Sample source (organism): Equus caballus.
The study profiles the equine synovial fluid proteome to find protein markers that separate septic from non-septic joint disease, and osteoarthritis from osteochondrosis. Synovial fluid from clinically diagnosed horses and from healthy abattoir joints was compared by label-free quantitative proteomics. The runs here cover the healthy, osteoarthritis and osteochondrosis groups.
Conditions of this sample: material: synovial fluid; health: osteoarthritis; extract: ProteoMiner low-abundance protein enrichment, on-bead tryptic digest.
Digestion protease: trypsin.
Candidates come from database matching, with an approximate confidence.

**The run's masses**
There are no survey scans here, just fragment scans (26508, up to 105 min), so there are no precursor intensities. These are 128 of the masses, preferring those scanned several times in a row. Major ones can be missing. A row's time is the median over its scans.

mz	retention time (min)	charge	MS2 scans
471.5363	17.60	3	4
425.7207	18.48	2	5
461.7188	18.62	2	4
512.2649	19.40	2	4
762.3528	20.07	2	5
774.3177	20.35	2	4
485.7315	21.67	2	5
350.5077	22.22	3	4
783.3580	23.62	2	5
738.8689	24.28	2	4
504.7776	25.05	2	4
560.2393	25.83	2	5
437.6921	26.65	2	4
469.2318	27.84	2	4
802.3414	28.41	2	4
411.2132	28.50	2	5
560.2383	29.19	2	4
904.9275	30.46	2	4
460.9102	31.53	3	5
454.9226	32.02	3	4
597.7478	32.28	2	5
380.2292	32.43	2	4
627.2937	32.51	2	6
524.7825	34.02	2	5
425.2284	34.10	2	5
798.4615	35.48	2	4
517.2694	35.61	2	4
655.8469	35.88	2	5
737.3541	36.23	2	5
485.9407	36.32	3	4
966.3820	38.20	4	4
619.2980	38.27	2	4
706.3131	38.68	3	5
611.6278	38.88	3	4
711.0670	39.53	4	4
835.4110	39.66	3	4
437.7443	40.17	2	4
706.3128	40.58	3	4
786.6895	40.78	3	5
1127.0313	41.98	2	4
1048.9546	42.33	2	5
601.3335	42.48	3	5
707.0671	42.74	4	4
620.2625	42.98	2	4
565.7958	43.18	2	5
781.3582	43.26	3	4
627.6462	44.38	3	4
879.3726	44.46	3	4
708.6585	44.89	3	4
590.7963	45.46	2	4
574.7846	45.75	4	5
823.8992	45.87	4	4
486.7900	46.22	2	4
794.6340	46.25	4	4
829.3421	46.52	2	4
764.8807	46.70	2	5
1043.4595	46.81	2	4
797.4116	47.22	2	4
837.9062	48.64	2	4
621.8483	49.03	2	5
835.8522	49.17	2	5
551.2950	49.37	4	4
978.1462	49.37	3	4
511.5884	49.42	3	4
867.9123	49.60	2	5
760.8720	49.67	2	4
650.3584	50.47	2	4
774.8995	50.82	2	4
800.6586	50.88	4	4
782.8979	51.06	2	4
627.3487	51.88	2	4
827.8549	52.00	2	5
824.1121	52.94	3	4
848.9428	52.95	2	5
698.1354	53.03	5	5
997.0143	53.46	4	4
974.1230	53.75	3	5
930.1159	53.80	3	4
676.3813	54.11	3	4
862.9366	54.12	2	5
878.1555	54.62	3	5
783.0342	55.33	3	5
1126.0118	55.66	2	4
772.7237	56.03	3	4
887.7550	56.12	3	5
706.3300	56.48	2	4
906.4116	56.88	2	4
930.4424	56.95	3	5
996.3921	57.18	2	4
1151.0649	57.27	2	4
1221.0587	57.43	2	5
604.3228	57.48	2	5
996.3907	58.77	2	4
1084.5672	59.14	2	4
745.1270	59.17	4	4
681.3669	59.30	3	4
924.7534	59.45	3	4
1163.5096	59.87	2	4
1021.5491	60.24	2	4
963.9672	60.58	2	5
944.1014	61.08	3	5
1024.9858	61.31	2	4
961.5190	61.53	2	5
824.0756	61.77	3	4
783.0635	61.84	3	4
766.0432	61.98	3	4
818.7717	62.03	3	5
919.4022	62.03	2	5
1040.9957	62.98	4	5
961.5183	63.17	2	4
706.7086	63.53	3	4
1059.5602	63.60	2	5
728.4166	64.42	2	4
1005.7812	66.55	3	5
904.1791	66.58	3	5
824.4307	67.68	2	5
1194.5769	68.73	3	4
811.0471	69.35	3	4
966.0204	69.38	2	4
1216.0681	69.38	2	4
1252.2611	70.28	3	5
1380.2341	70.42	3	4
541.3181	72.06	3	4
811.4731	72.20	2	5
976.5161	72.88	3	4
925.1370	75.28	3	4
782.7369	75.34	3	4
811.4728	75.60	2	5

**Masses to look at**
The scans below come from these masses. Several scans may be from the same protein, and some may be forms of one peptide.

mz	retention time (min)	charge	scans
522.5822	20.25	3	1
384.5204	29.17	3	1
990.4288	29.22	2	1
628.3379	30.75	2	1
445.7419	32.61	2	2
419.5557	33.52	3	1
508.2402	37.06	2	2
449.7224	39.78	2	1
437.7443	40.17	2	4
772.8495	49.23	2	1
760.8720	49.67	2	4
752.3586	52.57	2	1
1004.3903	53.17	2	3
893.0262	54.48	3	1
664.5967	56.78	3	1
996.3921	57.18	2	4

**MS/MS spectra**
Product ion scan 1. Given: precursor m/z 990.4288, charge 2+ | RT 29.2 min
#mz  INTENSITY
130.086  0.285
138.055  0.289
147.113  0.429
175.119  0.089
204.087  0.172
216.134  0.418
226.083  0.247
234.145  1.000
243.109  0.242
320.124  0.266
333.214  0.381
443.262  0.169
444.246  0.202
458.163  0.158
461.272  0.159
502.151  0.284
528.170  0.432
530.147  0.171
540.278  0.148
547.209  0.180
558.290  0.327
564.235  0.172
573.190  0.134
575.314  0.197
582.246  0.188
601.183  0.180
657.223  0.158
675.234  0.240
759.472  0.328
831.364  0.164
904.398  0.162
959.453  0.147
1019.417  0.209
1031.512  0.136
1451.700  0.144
Best candidate: GDFADAGNRDNTFNQVSK and an aluminium ion in place of three protons (+23.958 Da), position not fixed by the fragments (confidence 90%)
Source protein: Fibrinogen alpha chain (FGA, A0A3Q2HTG2)
Fragment ions: 147.113 (y(1)), 234.145 (y(2)), 333.214 (y(3)), 461.272 (y(4)), 575.314 (y(5)), 904.398 (y(16)++), 320.124 (b(3)), 530.147 (b(5)), 601.183 (b(6)), 130.086 (y(1)-NH3), 216.134 (y(2)-H2O), 443.262 (y(4)-H2O), 444.246 (y(4)-NH3), 558.290 (y(5)-NH3), 502.151 (a(5)), 573.190 (a(6)), 243.109 (internal-NQ)

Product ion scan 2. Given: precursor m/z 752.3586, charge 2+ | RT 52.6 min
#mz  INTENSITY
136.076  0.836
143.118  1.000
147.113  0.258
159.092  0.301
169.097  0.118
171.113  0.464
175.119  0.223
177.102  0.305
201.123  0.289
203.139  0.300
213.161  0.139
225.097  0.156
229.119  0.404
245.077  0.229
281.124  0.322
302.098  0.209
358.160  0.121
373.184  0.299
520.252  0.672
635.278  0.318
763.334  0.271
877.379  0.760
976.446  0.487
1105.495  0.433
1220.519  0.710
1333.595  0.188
Best candidate: GLIDEVNQDFTN(-17.03)R (confidence 70%) / other (confidence 30%)
Source protein: Fibrinogen alpha chain (FGA, A0A3Q2HTG2), if the peptide is right
Fragment ions: 175.119 (y(1)), 373.184 (y(3)), 520.252 (y(4)), 635.278 (y(5)), 763.334 (y(6)), 877.379 (y(7)), 976.446 (y(8)), 1105.495 (y(9)), 1220.519 (y(10)), 1333.595 (y(11)), 171.113 (b(2)), 143.118 (a(2)), 201.123 (internal-ID-CO), 229.119 (internal-ID), 245.077 (internal-DE), 358.160 (internal-IDE)

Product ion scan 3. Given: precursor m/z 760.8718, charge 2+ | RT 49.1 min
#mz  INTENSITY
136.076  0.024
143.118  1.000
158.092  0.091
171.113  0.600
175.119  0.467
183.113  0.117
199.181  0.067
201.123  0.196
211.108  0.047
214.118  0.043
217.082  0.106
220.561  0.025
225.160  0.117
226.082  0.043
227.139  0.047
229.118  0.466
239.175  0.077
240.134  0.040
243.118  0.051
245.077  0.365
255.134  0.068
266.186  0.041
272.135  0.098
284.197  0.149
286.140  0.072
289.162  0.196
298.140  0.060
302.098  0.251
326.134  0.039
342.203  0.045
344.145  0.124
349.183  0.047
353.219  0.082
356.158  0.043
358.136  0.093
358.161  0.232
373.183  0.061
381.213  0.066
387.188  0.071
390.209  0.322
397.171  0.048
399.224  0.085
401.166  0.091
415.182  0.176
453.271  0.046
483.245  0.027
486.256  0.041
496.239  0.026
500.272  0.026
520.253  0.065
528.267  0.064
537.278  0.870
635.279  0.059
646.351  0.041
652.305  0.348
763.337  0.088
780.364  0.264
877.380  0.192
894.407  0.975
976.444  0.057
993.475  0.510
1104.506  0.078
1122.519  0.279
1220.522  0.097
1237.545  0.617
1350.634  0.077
Best candidate: GLIDEVNQDFTNR (confidence 99%)
Source protein: Fibrinogen alpha chain (FGA, A0A3Q2HTG2)
Fragment ions: 175.119 (y(1)), 289.162 (y(2)), 390.209 (y(3)), 537.278 (y(4)), 652.305 (y(5)), 780.364 (y(6)), 894.407 (y(7)), 993.475 (y(8)), 1122.519 (y(9)), 1237.545 (y(10)), 1350.634 (y(11)), 171.113 (b(2)), 284.197 (b(3)), 399.224 (b(4)), 528.267 (b(5)), 158.092 (y(1)-NH3), 272.135 (y(2)-NH3), 373.183 (y(3)-NH3), 520.253 (y(4)-NH3), 635.279 (y(5)-NH3), 763.337 (y(6)-NH3), 877.380 (y(7)-NH3), 976.444 (y(8)-NH3), 1104.506 (y(9)-H2O), 1220.522 (y(10)-NH3), 266.186 (b(3)-H2O), 381.213 (b(4)-H2O), 143.118 (a(2)), 500.272 (a(5)), 201.123 (internal-ID-CO), 214.118 (internal-VN), 217.082 (internal-DE-CO), 229.118 (internal-ID), 245.077 (internal-DE), 326.134 (internal-DEV-H2O), 342.203 (internal-LID), 344.145 (internal-DEV), 358.136 (internal-NQD), 358.161 (internal-IDE)

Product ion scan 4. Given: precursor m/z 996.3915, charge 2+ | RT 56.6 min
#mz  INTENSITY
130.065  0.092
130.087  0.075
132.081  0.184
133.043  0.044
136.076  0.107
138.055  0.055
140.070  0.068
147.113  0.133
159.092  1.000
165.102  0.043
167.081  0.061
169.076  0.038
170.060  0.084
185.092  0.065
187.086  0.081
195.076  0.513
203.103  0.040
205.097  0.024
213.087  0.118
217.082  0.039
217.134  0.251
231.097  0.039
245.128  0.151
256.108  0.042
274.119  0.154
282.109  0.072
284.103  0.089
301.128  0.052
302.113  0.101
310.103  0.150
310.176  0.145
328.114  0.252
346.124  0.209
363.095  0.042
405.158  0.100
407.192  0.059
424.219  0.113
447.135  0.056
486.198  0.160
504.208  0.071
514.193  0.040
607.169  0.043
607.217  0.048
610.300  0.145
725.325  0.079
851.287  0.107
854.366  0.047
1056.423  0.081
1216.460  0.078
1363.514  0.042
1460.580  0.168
Best candidate: ETDWPFC(+57.02)SDEDWNYK (confidence 99%)
Source protein: Fibrinogen alpha chain (FGA, A0A3Q2HTG2)
Fragment ions: 147.113 (y(1)), 310.176 (y(2)), 424.219 (y(3)), 610.300 (y(4)), 725.325 (y(5)), 854.366 (y(6)), 1056.423 (y(8)), 1216.460 (y(9)), 1363.514 (y(10)), 1460.580 (y(11)), 231.097 (b(2)), 346.124 (b(3)), 130.087 (y(1)-NH3), 407.192 (y(3)-NH3), 213.087 (b(2)-H2O), 328.114 (b(3)-H2O), 514.193 (b(4)-H2O), 203.103 (a(2)), 217.082 (internal-TD), 217.134 (internal-PF-CO), 245.128 (internal-PF), 274.119 (internal-DW-CO), 301.128 (internal-WN), 302.113 (internal-DW), 363.095 (internal-C(+57.02)SD), 405.158 (internal-PFC(+57.02)), 447.135 (internal-SDED), 607.217 (internal-PFC(+57.02)SD), 133.043 (Imm-C(cam)), 136.076 (Imm-Y), 159.092 (Imm-W)

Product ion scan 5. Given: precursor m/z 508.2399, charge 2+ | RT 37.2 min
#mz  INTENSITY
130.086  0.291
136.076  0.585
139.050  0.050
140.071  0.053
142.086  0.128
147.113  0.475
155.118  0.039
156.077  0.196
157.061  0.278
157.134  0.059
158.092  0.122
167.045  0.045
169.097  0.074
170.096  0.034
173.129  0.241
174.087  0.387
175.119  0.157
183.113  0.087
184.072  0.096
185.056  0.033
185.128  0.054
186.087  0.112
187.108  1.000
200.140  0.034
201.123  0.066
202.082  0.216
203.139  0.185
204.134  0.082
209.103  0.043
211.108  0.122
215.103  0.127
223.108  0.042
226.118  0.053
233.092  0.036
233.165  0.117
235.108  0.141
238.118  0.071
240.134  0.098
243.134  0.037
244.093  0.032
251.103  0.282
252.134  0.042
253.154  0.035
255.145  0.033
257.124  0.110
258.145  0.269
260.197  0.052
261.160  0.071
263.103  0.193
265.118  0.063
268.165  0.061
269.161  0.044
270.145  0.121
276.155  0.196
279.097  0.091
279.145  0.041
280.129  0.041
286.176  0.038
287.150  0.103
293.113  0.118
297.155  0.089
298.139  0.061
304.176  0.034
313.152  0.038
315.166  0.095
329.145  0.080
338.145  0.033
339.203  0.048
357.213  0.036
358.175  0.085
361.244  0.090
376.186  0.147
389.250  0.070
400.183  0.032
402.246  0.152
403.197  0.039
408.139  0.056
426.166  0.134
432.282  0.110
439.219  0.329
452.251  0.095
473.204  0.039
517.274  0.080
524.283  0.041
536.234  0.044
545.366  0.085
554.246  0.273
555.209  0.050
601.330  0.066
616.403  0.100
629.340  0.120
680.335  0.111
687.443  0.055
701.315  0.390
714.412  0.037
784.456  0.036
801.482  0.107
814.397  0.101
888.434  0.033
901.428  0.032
Best candidate: NSLFDYQ(+0.98)K (confidence 99%)
Source protein: Fibrinogen alpha chain (FGA, A0A3Q2HTG2)
Fragment ions: 147.113 (y(1)), 276.155 (y(2)), 439.219 (y(3)), 554.246 (y(4)), 701.315 (y(5)), 814.397 (y(6)), 901.428 (y(7)), 202.082 (b(2)), 315.166 (b(3)), 130.086 (y(1)-NH3), 258.145 (y(2)-H2O), 536.234 (y(4)-H2O), 184.072 (b(2)-H2O), 185.056 (b(2)-NH3), 297.155 (b(3)-H2O), 298.139 (b(3)-NH3), 174.087 (a(2)), 376.186 (internal-LFD), 408.139 (internal-DYQ(+0.98)), 426.166 (internal-FDY), 555.209 (internal-FDYQ(+0.98)), 136.076 (Imm-Y)

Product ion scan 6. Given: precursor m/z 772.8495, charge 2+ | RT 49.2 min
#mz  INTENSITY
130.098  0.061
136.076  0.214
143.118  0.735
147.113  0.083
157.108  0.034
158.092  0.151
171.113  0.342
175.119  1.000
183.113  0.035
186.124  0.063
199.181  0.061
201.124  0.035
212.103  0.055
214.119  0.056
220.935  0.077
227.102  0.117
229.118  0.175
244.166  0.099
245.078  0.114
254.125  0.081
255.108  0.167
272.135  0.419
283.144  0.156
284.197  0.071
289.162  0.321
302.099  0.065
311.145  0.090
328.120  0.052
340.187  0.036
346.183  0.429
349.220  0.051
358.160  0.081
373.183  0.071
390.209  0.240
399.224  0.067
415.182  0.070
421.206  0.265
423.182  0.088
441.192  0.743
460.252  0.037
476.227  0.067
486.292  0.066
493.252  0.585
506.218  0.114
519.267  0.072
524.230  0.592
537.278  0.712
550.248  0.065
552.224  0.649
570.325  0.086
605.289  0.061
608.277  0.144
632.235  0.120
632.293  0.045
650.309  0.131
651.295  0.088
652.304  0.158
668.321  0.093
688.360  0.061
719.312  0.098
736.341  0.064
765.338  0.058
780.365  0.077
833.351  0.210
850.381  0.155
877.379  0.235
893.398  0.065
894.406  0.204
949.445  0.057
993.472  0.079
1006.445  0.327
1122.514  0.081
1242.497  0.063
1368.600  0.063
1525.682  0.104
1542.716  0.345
Relative to scan 3, this peptide measures about 23.96 Da heavier. The peaks in common include scan 3's y(2), y(3), y(4), y(5), y(6), y(7), y(8) and y(9). Shifted by that mass: that scan's b(4) to 423.182, b(5) to 552.224.
Best candidate: GLIDEVNQDFTNR with an aluminium ion in place of three protons (+23.958 Da); the site is not settled (confidence 90%)
Source protein: Fibrinogen alpha chain (FGA, A0A3Q2HTG2)
Fragment ions: 175.119 (y(1)), 289.162 (y(2)), 390.209 (y(3)), 537.278 (y(4)), 652.304 (y(5)), 780.365 (y(6)), 894.406 (y(7)), 993.472 (y(8)), 1122.514 (y(9)), 171.113 (b(2)), 284.197 (b(3)), 423.182 (b(4)), 552.224 (b(5)), 651.295 (b(6)), 765.338 (b(7)), 893.398 (b(8)), 157.108 (y(1)-H2O), 158.092 (y(1)-NH3), 272.135 (y(2)-NH3), 373.183 (y(3)-NH3), 519.267 (y(4)-H2O), 877.379 (y(7)-NH3), 143.118 (a(2)), 524.230 (a(5)), 186.124 (internal-VN-CO), 201.124 (internal-EV-CO), 214.119 (internal-VN), 229.118 (internal-EV)

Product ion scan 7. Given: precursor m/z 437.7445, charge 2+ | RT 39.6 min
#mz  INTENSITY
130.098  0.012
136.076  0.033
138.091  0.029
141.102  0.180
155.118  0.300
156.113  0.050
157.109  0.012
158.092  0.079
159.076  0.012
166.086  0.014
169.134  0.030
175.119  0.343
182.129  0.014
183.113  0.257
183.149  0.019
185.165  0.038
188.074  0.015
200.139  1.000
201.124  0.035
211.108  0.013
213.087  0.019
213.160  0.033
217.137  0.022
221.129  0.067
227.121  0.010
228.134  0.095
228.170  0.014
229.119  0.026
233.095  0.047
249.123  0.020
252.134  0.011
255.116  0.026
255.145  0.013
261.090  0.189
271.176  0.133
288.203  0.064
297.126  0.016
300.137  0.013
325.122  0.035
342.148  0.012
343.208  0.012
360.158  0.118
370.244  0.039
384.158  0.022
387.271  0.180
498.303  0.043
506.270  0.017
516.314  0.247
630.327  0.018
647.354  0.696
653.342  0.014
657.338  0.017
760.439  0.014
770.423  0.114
Best candidate: NIMEVLR (confidence 99%)
Source protein: Fibrinogen alpha chain (FGA, A0A3Q2HTG2)
Fragment ions: 175.119 (y(1)), 288.203 (y(2)), 387.271 (y(3)), 516.314 (y(4)), 647.354 (y(5)), 760.439 (y(6)), 228.134 (b(2)), 157.109 (y(1)-H2O), 158.092 (y(1)-NH3), 271.176 (y(2)-NH3), 370.244 (y(3)-NH3), 498.303 (y(4)-H2O), 630.327 (y(5)-NH3), 211.108 (b(2)-NH3), 342.148 (b(3)-NH3), 200.139 (a(2)), 185.165 (internal-VL-CO), 201.124 (internal-EV-CO), 213.160 (internal-VL), 229.119 (internal-EV), 233.095 (internal-ME-CO), 261.090 (internal-ME), 360.158 (internal-MEV)

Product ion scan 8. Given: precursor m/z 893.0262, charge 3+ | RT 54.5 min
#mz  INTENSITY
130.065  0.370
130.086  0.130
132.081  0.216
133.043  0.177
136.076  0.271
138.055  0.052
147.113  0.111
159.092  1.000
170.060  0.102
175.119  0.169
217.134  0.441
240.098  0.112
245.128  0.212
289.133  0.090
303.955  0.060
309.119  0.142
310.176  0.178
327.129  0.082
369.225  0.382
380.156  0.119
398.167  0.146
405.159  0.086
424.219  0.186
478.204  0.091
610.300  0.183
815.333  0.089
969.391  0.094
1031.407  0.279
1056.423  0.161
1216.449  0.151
Relative to scan 4, this peptide measures about 685.29 Da heavier. Recurring here: that scan's y(1), y(2), y(3), y(4), y(8) and y(9). Shifted by that mass: that scan's b(3) to 1031.407 (b(9) here).
Best candidate: (-17.03)-QQSAC(+57.02)KETDWPFC(+57.02)SDEDWNYK (confidence 99%)
Source protein: Fibrinogen alpha chain (FGA, A0A3Q2HTG2)
Fragment ions: 147.113 (y(1)), 310.176 (y(2)), 424.219 (y(3)), 610.300 (y(4)), 969.391 (y(7)), 1056.423 (y(8)), 1216.449 (y(9)), 240.098 (b(2)), 327.129 (b(3)), 398.167 (b(4)), 815.333 (b(7)), 1031.407 (b(9)), 130.086 (y(1)-NH3), 309.119 (b(3)-H2O), 380.156 (b(4)-H2O), 217.134 (internal-PF-CO), 245.128 (internal-PF), 289.133 (internal-C(+57.02)K), 405.159 (internal-PFC(+57.02)), 133.043 (Imm-C(cam)), 136.076 (Imm-Y), 159.092 (Imm-W)

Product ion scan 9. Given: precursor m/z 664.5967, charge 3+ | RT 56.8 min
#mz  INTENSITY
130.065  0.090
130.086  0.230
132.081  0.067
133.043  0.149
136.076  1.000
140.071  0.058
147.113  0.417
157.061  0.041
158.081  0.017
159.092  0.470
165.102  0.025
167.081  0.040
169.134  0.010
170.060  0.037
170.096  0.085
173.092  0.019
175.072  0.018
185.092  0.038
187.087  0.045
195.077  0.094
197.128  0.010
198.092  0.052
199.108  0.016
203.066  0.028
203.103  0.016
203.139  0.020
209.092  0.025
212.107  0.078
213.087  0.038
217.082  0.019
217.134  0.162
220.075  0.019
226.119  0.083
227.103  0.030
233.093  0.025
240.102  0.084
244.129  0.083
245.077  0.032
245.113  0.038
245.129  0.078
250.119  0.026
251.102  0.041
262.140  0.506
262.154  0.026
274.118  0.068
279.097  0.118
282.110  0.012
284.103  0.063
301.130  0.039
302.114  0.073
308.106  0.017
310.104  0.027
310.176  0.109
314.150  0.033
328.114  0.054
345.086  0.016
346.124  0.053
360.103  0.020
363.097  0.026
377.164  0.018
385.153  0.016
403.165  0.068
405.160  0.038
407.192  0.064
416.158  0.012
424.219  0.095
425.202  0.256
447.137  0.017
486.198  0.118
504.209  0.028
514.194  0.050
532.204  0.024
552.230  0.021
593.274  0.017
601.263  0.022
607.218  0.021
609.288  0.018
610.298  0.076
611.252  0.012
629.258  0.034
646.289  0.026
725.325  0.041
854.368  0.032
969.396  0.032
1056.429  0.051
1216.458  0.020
The same neutral mass as scan 4, in a different charge state and at about the same time. The peaks in common include that scan's y(1), y(2), y(3), y(4), y(5), y(6), y(8) and y(9).
Best candidate: ETDWPFC(+57.02)SDEDWNYK (confidence 99%)
Source protein: Fibrinogen alpha chain (FGA, A0A3Q2HTG2)
Fragment ions: 147.113 (y(1)), 310.176 (y(2)), 424.219 (y(3)), 610.298 (y(4)), 725.325 (y(5)), 854.368 (y(6)), 969.396 (y(7)), 1056.429 (y(8)), 1216.458 (y(9)), 346.124 (b(3)), 532.204 (b(4)), 629.258 (b(5)), 130.086 (y(1)-NH3), 407.192 (y(3)-NH3), 593.274 (y(4)-NH3), 213.087 (b(2)-H2O), 328.114 (b(3)-H2O), 514.194 (b(4)-H2O), 611.252 (b(5)-H2O), 203.103 (a(2)), 504.209 (a(4)), 601.263 (a(5)), 175.072 (internal-SD-CO), 203.066 (internal-SD), 217.082 (internal-TD), 217.134 (internal-PF-CO), 245.077 (internal-DE), 245.129 (internal-PF), 274.118 (internal-DW-CO), 301.130 (internal-WN), 302.114 (internal-DW), 308.106 (internal-FC(+57.02)), 345.086 (internal-C(+57.02)SD-H2O), 360.103 (internal-DED), 363.097 (internal-C(+57.02)SD), 405.160 (internal-PFC(+57.02)), 416.158 (internal-DWN), 447.137 (internal-SDED), 607.218 (internal-PFC(+57.02)SD), 133.043 (Imm-C(cam)), 136.076 (Imm-Y), 159.092 (Imm-W)

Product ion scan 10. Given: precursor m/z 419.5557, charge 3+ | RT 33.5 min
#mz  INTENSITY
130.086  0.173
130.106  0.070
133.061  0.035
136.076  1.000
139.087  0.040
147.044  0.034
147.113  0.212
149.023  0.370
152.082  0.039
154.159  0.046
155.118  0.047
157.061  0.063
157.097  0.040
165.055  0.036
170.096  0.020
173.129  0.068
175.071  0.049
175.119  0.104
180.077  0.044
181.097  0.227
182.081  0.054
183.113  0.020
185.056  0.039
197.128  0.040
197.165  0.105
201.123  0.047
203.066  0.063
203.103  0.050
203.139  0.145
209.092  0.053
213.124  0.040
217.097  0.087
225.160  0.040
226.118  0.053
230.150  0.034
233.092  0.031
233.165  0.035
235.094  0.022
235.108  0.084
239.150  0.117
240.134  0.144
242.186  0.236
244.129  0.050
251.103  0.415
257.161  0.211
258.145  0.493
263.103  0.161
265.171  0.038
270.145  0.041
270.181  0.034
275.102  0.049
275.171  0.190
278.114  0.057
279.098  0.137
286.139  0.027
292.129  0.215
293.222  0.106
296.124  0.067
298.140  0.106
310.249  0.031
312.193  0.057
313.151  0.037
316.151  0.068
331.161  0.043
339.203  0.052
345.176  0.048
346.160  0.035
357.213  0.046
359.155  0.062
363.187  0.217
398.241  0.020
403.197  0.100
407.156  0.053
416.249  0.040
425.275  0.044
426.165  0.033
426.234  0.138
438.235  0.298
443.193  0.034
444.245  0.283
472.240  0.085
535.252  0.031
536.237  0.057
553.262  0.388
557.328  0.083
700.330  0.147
Best candidate: LKN(+0.98)SLFDYQK (confidence 99%)
Source protein: Fibrinogen alpha chain (FGA, A0A3Q2HTG2)
Fragment ions: 147.113 (y(1)), 275.171 (y(2)), 438.235 (y(3)), 553.262 (y(4)), 700.330 (y(5)), 242.186 (b(2)), 357.213 (b(3)), 444.245 (b(4)), 557.328 (b(5)), 130.086 (y(1)-NH3), 257.161 (y(2)-H2O), 258.145 (y(2)-NH3), 535.252 (y(4)-H2O), 536.237 (y(4)-NH3), 225.160 (b(2)-NH3), 339.203 (b(3)-H2O), 426.234 (b(4)-H2O), 416.249 (a(4)), 173.129 (internal-SL-CO), 175.071 (internal-N(+0.98)S-CO), 183.113 (internal-SL-H2O), 185.056 (internal-N(+0.98)S-H2O), 201.123 (internal-SL), 203.066 (internal-N(+0.98)S), 235.108 (internal-FD-CO), 244.129 (internal-KN(+0.98)), 251.103 (internal-DY-CO), 263.103 (internal-FD), 279.098 (internal-DY), 292.129 (internal-YQ), 298.140 (internal-N(+0.98)SL-H2O), 313.151 (internal-KN(+0.98)S-H2O), 316.151 (internal-N(+0.98)SL), 331.161 (internal-KN(+0.98)S), 407.156 (internal-DYQ), 426.165 (internal-FDY), 136.076 (Imm-Y)

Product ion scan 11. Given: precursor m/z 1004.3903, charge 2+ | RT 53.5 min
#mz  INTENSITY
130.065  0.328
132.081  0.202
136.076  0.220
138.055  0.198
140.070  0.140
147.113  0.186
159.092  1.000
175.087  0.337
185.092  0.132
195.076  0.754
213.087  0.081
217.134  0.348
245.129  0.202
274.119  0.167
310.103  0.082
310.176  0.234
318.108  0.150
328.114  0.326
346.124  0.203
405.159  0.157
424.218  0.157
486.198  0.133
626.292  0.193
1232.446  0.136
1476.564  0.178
Relative to scan 4, this peptide measures about 16.00 Da heavier. Shared peaks include scan 4's b(3), y(1), y(2) and y(3). Shifted by that mass: scan 4's y(4) to 626.292, y(9) to 1232.446, y(11) to 1476.564.
Best candidate: ETDWPFC(+57.02)SDEDW(+15.99)NYK (confidence 90%)
Source protein: Fibrinogen alpha chain (FGA, A0A3Q2HTG2)
Fragment ions: 147.113 (y(1)), 310.176 (y(2)), 424.218 (y(3)), 626.292 (y(4)), 1232.446 (y(9)), 1476.564 (y(11)), 346.124 (b(3)), 213.087 (b(2)-H2O), 328.114 (b(3)-H2O), 217.134 (internal-PF-CO), 245.129 (internal-PF), 318.108 (internal-DW(+15.99)), 405.159 (internal-PFC(+57.02)), 136.076 (Imm-Y), 159.092 (Imm-W)

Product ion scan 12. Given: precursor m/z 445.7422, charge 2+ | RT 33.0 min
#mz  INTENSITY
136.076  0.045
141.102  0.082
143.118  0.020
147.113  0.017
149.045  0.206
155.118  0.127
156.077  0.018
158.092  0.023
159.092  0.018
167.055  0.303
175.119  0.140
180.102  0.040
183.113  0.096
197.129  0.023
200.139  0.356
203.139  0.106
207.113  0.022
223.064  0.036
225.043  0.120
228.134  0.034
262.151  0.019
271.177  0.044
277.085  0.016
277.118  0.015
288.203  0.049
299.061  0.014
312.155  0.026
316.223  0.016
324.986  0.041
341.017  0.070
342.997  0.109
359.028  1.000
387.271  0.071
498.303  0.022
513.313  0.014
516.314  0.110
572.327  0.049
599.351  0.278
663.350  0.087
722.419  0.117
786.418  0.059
Compared with scan 7, this peptide measures about 16.00 Da heavier. The peaks in common include that scan's b(2), y(1), y(2), y(3) and y(4). Shifted by that mass: scan 7's y(5) to 663.350.
Best candidate: NIM(+15.99)EVLR (confidence 99%)
Source protein: Fibrinogen alpha chain (FGA, A0A3Q2HTG2)
Fragment ions: 175.119 (y(1)), 288.203 (y(2)), 387.271 (y(3)), 516.314 (y(4)), 663.350 (y(5)), 228.134 (b(2)), 158.092 (y(1)-NH3), 271.177 (y(2)-NH3), 498.303 (y(4)-H2O), 599.351 (y(5)-CH4SO), 200.139 (a(2))

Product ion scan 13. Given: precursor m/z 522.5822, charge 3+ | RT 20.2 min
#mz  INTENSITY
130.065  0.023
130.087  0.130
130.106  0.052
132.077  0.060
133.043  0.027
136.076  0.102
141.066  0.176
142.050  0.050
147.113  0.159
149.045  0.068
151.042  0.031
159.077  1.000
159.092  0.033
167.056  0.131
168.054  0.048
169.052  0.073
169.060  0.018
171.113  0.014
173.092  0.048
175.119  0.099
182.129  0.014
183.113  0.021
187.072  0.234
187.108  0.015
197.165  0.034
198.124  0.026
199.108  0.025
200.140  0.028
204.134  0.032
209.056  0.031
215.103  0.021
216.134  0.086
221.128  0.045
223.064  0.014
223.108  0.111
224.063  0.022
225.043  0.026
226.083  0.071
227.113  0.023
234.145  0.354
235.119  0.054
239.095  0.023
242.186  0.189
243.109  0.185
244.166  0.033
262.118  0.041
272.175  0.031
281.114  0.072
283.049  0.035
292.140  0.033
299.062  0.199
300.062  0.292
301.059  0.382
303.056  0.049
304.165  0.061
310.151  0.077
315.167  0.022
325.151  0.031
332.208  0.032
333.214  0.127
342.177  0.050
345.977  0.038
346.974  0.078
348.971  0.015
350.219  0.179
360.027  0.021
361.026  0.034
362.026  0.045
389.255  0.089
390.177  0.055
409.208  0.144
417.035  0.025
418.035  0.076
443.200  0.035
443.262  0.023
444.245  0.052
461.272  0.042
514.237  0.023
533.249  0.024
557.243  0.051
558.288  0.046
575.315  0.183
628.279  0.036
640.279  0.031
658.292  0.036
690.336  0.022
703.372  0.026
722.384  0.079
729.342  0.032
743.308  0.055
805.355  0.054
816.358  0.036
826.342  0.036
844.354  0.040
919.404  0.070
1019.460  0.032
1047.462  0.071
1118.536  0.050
Against scan 1, the neutral mass is about 414.12 Da lighter. Recurring here: that scan's y(1), y(2), y(3), y(4) and y(5). Shifted by that mass: that scan's b(6) to 187.072 (b(2) here).
Best candidate: DAGNRDNTFNQVSK (confidence 99%)
Source protein: Fibrinogen alpha chain (FGA, A0A3Q2HTG2)
Fragment ions: 147.113 (y(1)), 234.145 (y(2)), 333.214 (y(3)), 461.272 (y(4)), 575.315 (y(5)), 722.384 (y(6)), 690.336 (y(12)++), 187.072 (b(2)), 514.237 (b(5)), 743.308 (b(7)), 844.354 (b(8)), 130.087 (y(1)-NH3), 216.134 (y(2)-H2O), 443.262 (y(4)-H2O), 444.245 (y(4)-NH3), 558.288 (y(5)-NH3), 169.060 (b(2)-H2O), 226.083 (b(3)-H2O), 826.342 (b(8)-H2O), 658.292 (b(12)-NH3++), 159.077 (a(2)), 816.358 (a(8)), 243.109 (internal-AGN), 315.167 (internal-QVS), 342.177 (internal-NQV), 390.177 (internal-FNQ), 443.200 (internal-GNRD)

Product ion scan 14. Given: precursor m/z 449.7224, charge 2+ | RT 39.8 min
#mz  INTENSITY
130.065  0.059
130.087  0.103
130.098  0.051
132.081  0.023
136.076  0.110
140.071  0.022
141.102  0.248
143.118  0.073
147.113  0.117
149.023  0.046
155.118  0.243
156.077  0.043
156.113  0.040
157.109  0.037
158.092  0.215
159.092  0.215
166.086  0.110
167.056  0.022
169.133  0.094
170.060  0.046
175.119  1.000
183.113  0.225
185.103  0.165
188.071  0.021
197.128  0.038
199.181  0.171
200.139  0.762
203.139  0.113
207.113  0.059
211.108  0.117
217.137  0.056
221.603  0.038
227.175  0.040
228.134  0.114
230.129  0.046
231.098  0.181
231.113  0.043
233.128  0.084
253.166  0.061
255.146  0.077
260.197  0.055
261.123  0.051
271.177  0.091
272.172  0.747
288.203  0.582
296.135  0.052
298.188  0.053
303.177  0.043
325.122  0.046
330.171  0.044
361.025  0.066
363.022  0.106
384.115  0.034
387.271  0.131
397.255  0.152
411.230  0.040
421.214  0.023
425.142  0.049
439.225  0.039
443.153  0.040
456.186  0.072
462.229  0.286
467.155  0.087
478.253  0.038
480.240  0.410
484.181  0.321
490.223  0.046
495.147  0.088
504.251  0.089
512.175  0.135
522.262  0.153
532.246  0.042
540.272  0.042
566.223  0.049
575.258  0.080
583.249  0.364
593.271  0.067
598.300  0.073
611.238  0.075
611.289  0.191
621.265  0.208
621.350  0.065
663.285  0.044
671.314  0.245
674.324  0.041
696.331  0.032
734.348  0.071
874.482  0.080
Relative to scan 7, the neutral mass is about 23.96 Da heavier. Shared peaks include that scan's b(2), y(1), y(2) and y(3). Moved by the same mass: scan 7's y(4) to 540.272, y(5) to 671.314.
Best candidate: NIMEVLR with an aluminium ion in place of three protons (+23.958 Da) (unlocalised) (confidence 90%)
Source protein: Fibrinogen alpha chain (FGA, A0A3Q2HTG2)
Fragment ions: 175.119 (y(1)), 288.203 (y(2)), 387.271 (y(3)), 540.272 (y(4)), 671.314 (y(5)), 228.134 (b(2)), 512.175 (b(4)), 611.238 (b(5)), 157.109 (y(1)-H2O), 158.092 (y(1)-NH3), 271.177 (y(2)-NH3), 522.262 (y(4)-H2O), 211.108 (b(2)-NH3), 495.147 (b(4)-NH3), 200.139 (a(2)), 484.181 (a(4)), 583.249 (a(5)), 384.115 (internal-ME(+23.96)V)

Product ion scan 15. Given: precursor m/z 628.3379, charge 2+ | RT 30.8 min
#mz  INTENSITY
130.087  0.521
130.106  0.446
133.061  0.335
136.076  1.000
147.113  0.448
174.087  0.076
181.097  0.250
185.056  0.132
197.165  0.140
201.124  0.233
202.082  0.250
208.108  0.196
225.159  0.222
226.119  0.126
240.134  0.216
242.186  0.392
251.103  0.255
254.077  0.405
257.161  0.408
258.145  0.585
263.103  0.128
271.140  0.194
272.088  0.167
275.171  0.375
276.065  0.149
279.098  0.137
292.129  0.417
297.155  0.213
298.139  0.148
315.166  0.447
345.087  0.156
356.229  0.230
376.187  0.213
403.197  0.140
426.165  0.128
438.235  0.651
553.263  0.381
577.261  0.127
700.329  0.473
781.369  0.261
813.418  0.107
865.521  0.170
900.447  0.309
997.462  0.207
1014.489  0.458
Compared with scan 10, the neutral mass is about 0.98 Da lighter. The peaks in common include that scan's b(2), y(1), y(2), y(3), y(4) and y(5). Moved by the same mass: scan 10's b(3) to 356.229.
Best candidate: LKNSLFDYQK (confidence 99%)
Source protein: Fibrinogen alpha chain (FGA, A0A3Q2HTG2)
Fragment ions: 147.113 (y(1)), 275.171 (y(2)), 438.235 (y(3)), 553.263 (y(4)), 700.329 (y(5)), 813.418 (y(6)), 900.447 (y(7)), 1014.489 (y(8)), 242.186 (b(2)), 356.229 (b(3)), 130.087 (y(1)-NH3), 257.161 (y(2)-H2O), 258.145 (y(2)-NH3), 997.462 (y(8)-NH3), 225.159 (b(2)-NH3), 174.087 (internal-NS-CO), 201.124 (internal-SL), 202.082 (internal-NS), 251.103 (internal-DY-CO), 263.103 (internal-FD), 279.098 (internal-DY), 292.129 (internal-YQ), 297.155 (internal-NSL-H2O), 315.166 (internal-NSL), 376.187 (internal-LFD), 426.165 (internal-FDY), 136.076 (Imm-Y)

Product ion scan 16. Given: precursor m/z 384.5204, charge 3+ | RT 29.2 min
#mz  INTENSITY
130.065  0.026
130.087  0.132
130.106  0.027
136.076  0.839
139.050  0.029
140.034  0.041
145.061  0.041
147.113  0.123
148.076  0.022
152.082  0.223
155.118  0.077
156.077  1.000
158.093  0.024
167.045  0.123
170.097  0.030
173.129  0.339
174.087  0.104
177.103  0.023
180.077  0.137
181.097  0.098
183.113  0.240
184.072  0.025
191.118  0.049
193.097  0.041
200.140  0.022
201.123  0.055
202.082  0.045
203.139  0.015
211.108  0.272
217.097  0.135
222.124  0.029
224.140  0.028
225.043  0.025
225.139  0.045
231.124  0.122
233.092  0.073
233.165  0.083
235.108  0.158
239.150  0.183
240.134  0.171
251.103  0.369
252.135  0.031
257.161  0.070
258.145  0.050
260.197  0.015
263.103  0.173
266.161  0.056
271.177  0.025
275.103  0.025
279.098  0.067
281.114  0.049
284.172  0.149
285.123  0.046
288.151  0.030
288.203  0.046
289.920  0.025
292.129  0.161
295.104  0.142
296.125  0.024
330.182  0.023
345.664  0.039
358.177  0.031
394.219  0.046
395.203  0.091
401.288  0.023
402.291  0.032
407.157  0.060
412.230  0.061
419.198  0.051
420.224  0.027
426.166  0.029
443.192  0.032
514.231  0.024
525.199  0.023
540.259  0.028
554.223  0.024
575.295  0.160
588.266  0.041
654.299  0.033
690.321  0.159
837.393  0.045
Compared with scan 5, this peptide measures about 136.07 Da heavier. Shared peaks include that scan's b(2). Moved by the same mass: scan 5's y(2) to 412.230 (y(3) here), y(3) to 575.295 (y(4) here), y(4) to 690.321 (y(5) here), y(5) to 837.393 (y(6) here).
Best candidate: NSLFDYQKH (confidence 99%)
Source protein: Fibrinogen alpha chain (FGA, A0A3Q2HTG2)
Fragment ions: 156.077 (y(1)), 284.172 (y(2)), 412.230 (y(3)), 575.295 (y(4)), 288.151 (y(4)++), 690.321 (y(5)), 345.664 (y(5)++), 837.393 (y(6)), 419.198 (y(6)++), 202.082 (b(2)), 266.161 (y(2)-H2O), 394.219 (y(3)-H2O), 395.203 (y(3)-NH3), 184.072 (b(2)-H2O), 174.087 (a(2)), 407.157 (internal-DYQ), 420.224 (internal-YQK), 426.166 (internal-FDY), 554.223 (internal-FDYQ), 136.076 (Imm-Y)

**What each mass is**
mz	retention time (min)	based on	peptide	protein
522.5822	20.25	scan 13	DAGNRDNTFNQVSK	FGA
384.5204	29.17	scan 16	NSLFDYQKH	FGA
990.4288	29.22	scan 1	GDFADAGNRDNTFNQVSK plus an aluminium ion in place of three protons (+23.958 Da), site not determined	FGA
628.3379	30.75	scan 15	LKNSLFDYQK	FGA
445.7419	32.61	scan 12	NIM(+15.99)EVLR	FGA
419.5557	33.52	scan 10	LKN(+0.98)SLFDYQK	FGA
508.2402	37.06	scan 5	NSLFDYQ(+0.98)K	FGA
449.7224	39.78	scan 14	NIMEVLR, carrying an aluminium ion in place of three protons (+23.958 Da) at an undetermined site	FGA
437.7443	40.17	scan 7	NIMEVLR	FGA
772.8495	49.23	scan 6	GLIDEVNQDFTNR with an aluminium ion in place of three protons (+23.958 Da); the site is not settled	FGA
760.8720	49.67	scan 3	GLIDEVNQDFTNR	FGA
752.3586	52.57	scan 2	GLIDEVNQDFTN(-17.03)R (uncertain)	FGA, if the peptide is right
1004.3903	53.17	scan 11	ETDWPFC(+57.02)SDEDW(+15.99)NYK	FGA
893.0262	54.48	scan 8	(-17.03)-QQSAC(+57.02)KETDWPFC(+57.02)SDEDWNYK	FGA
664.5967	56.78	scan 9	ETDWPFC(+57.02)SDEDWNYK	FGA
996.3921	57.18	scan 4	ETDWPFC(+57.02)SDEDWNYK	FGA

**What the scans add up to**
- Scans 1, 3, 4, 5, 6, 7, 8, 9, 10, 11, 12, 13, 14, 15 and 16: 9 peptides of Fibrinogen alpha chain (FGA, A0A3Q2HTG2). These scans cover residues 40-60, 69-81, 85-95 and 105-129 of its 733 residues. Scan 2 may belong here too.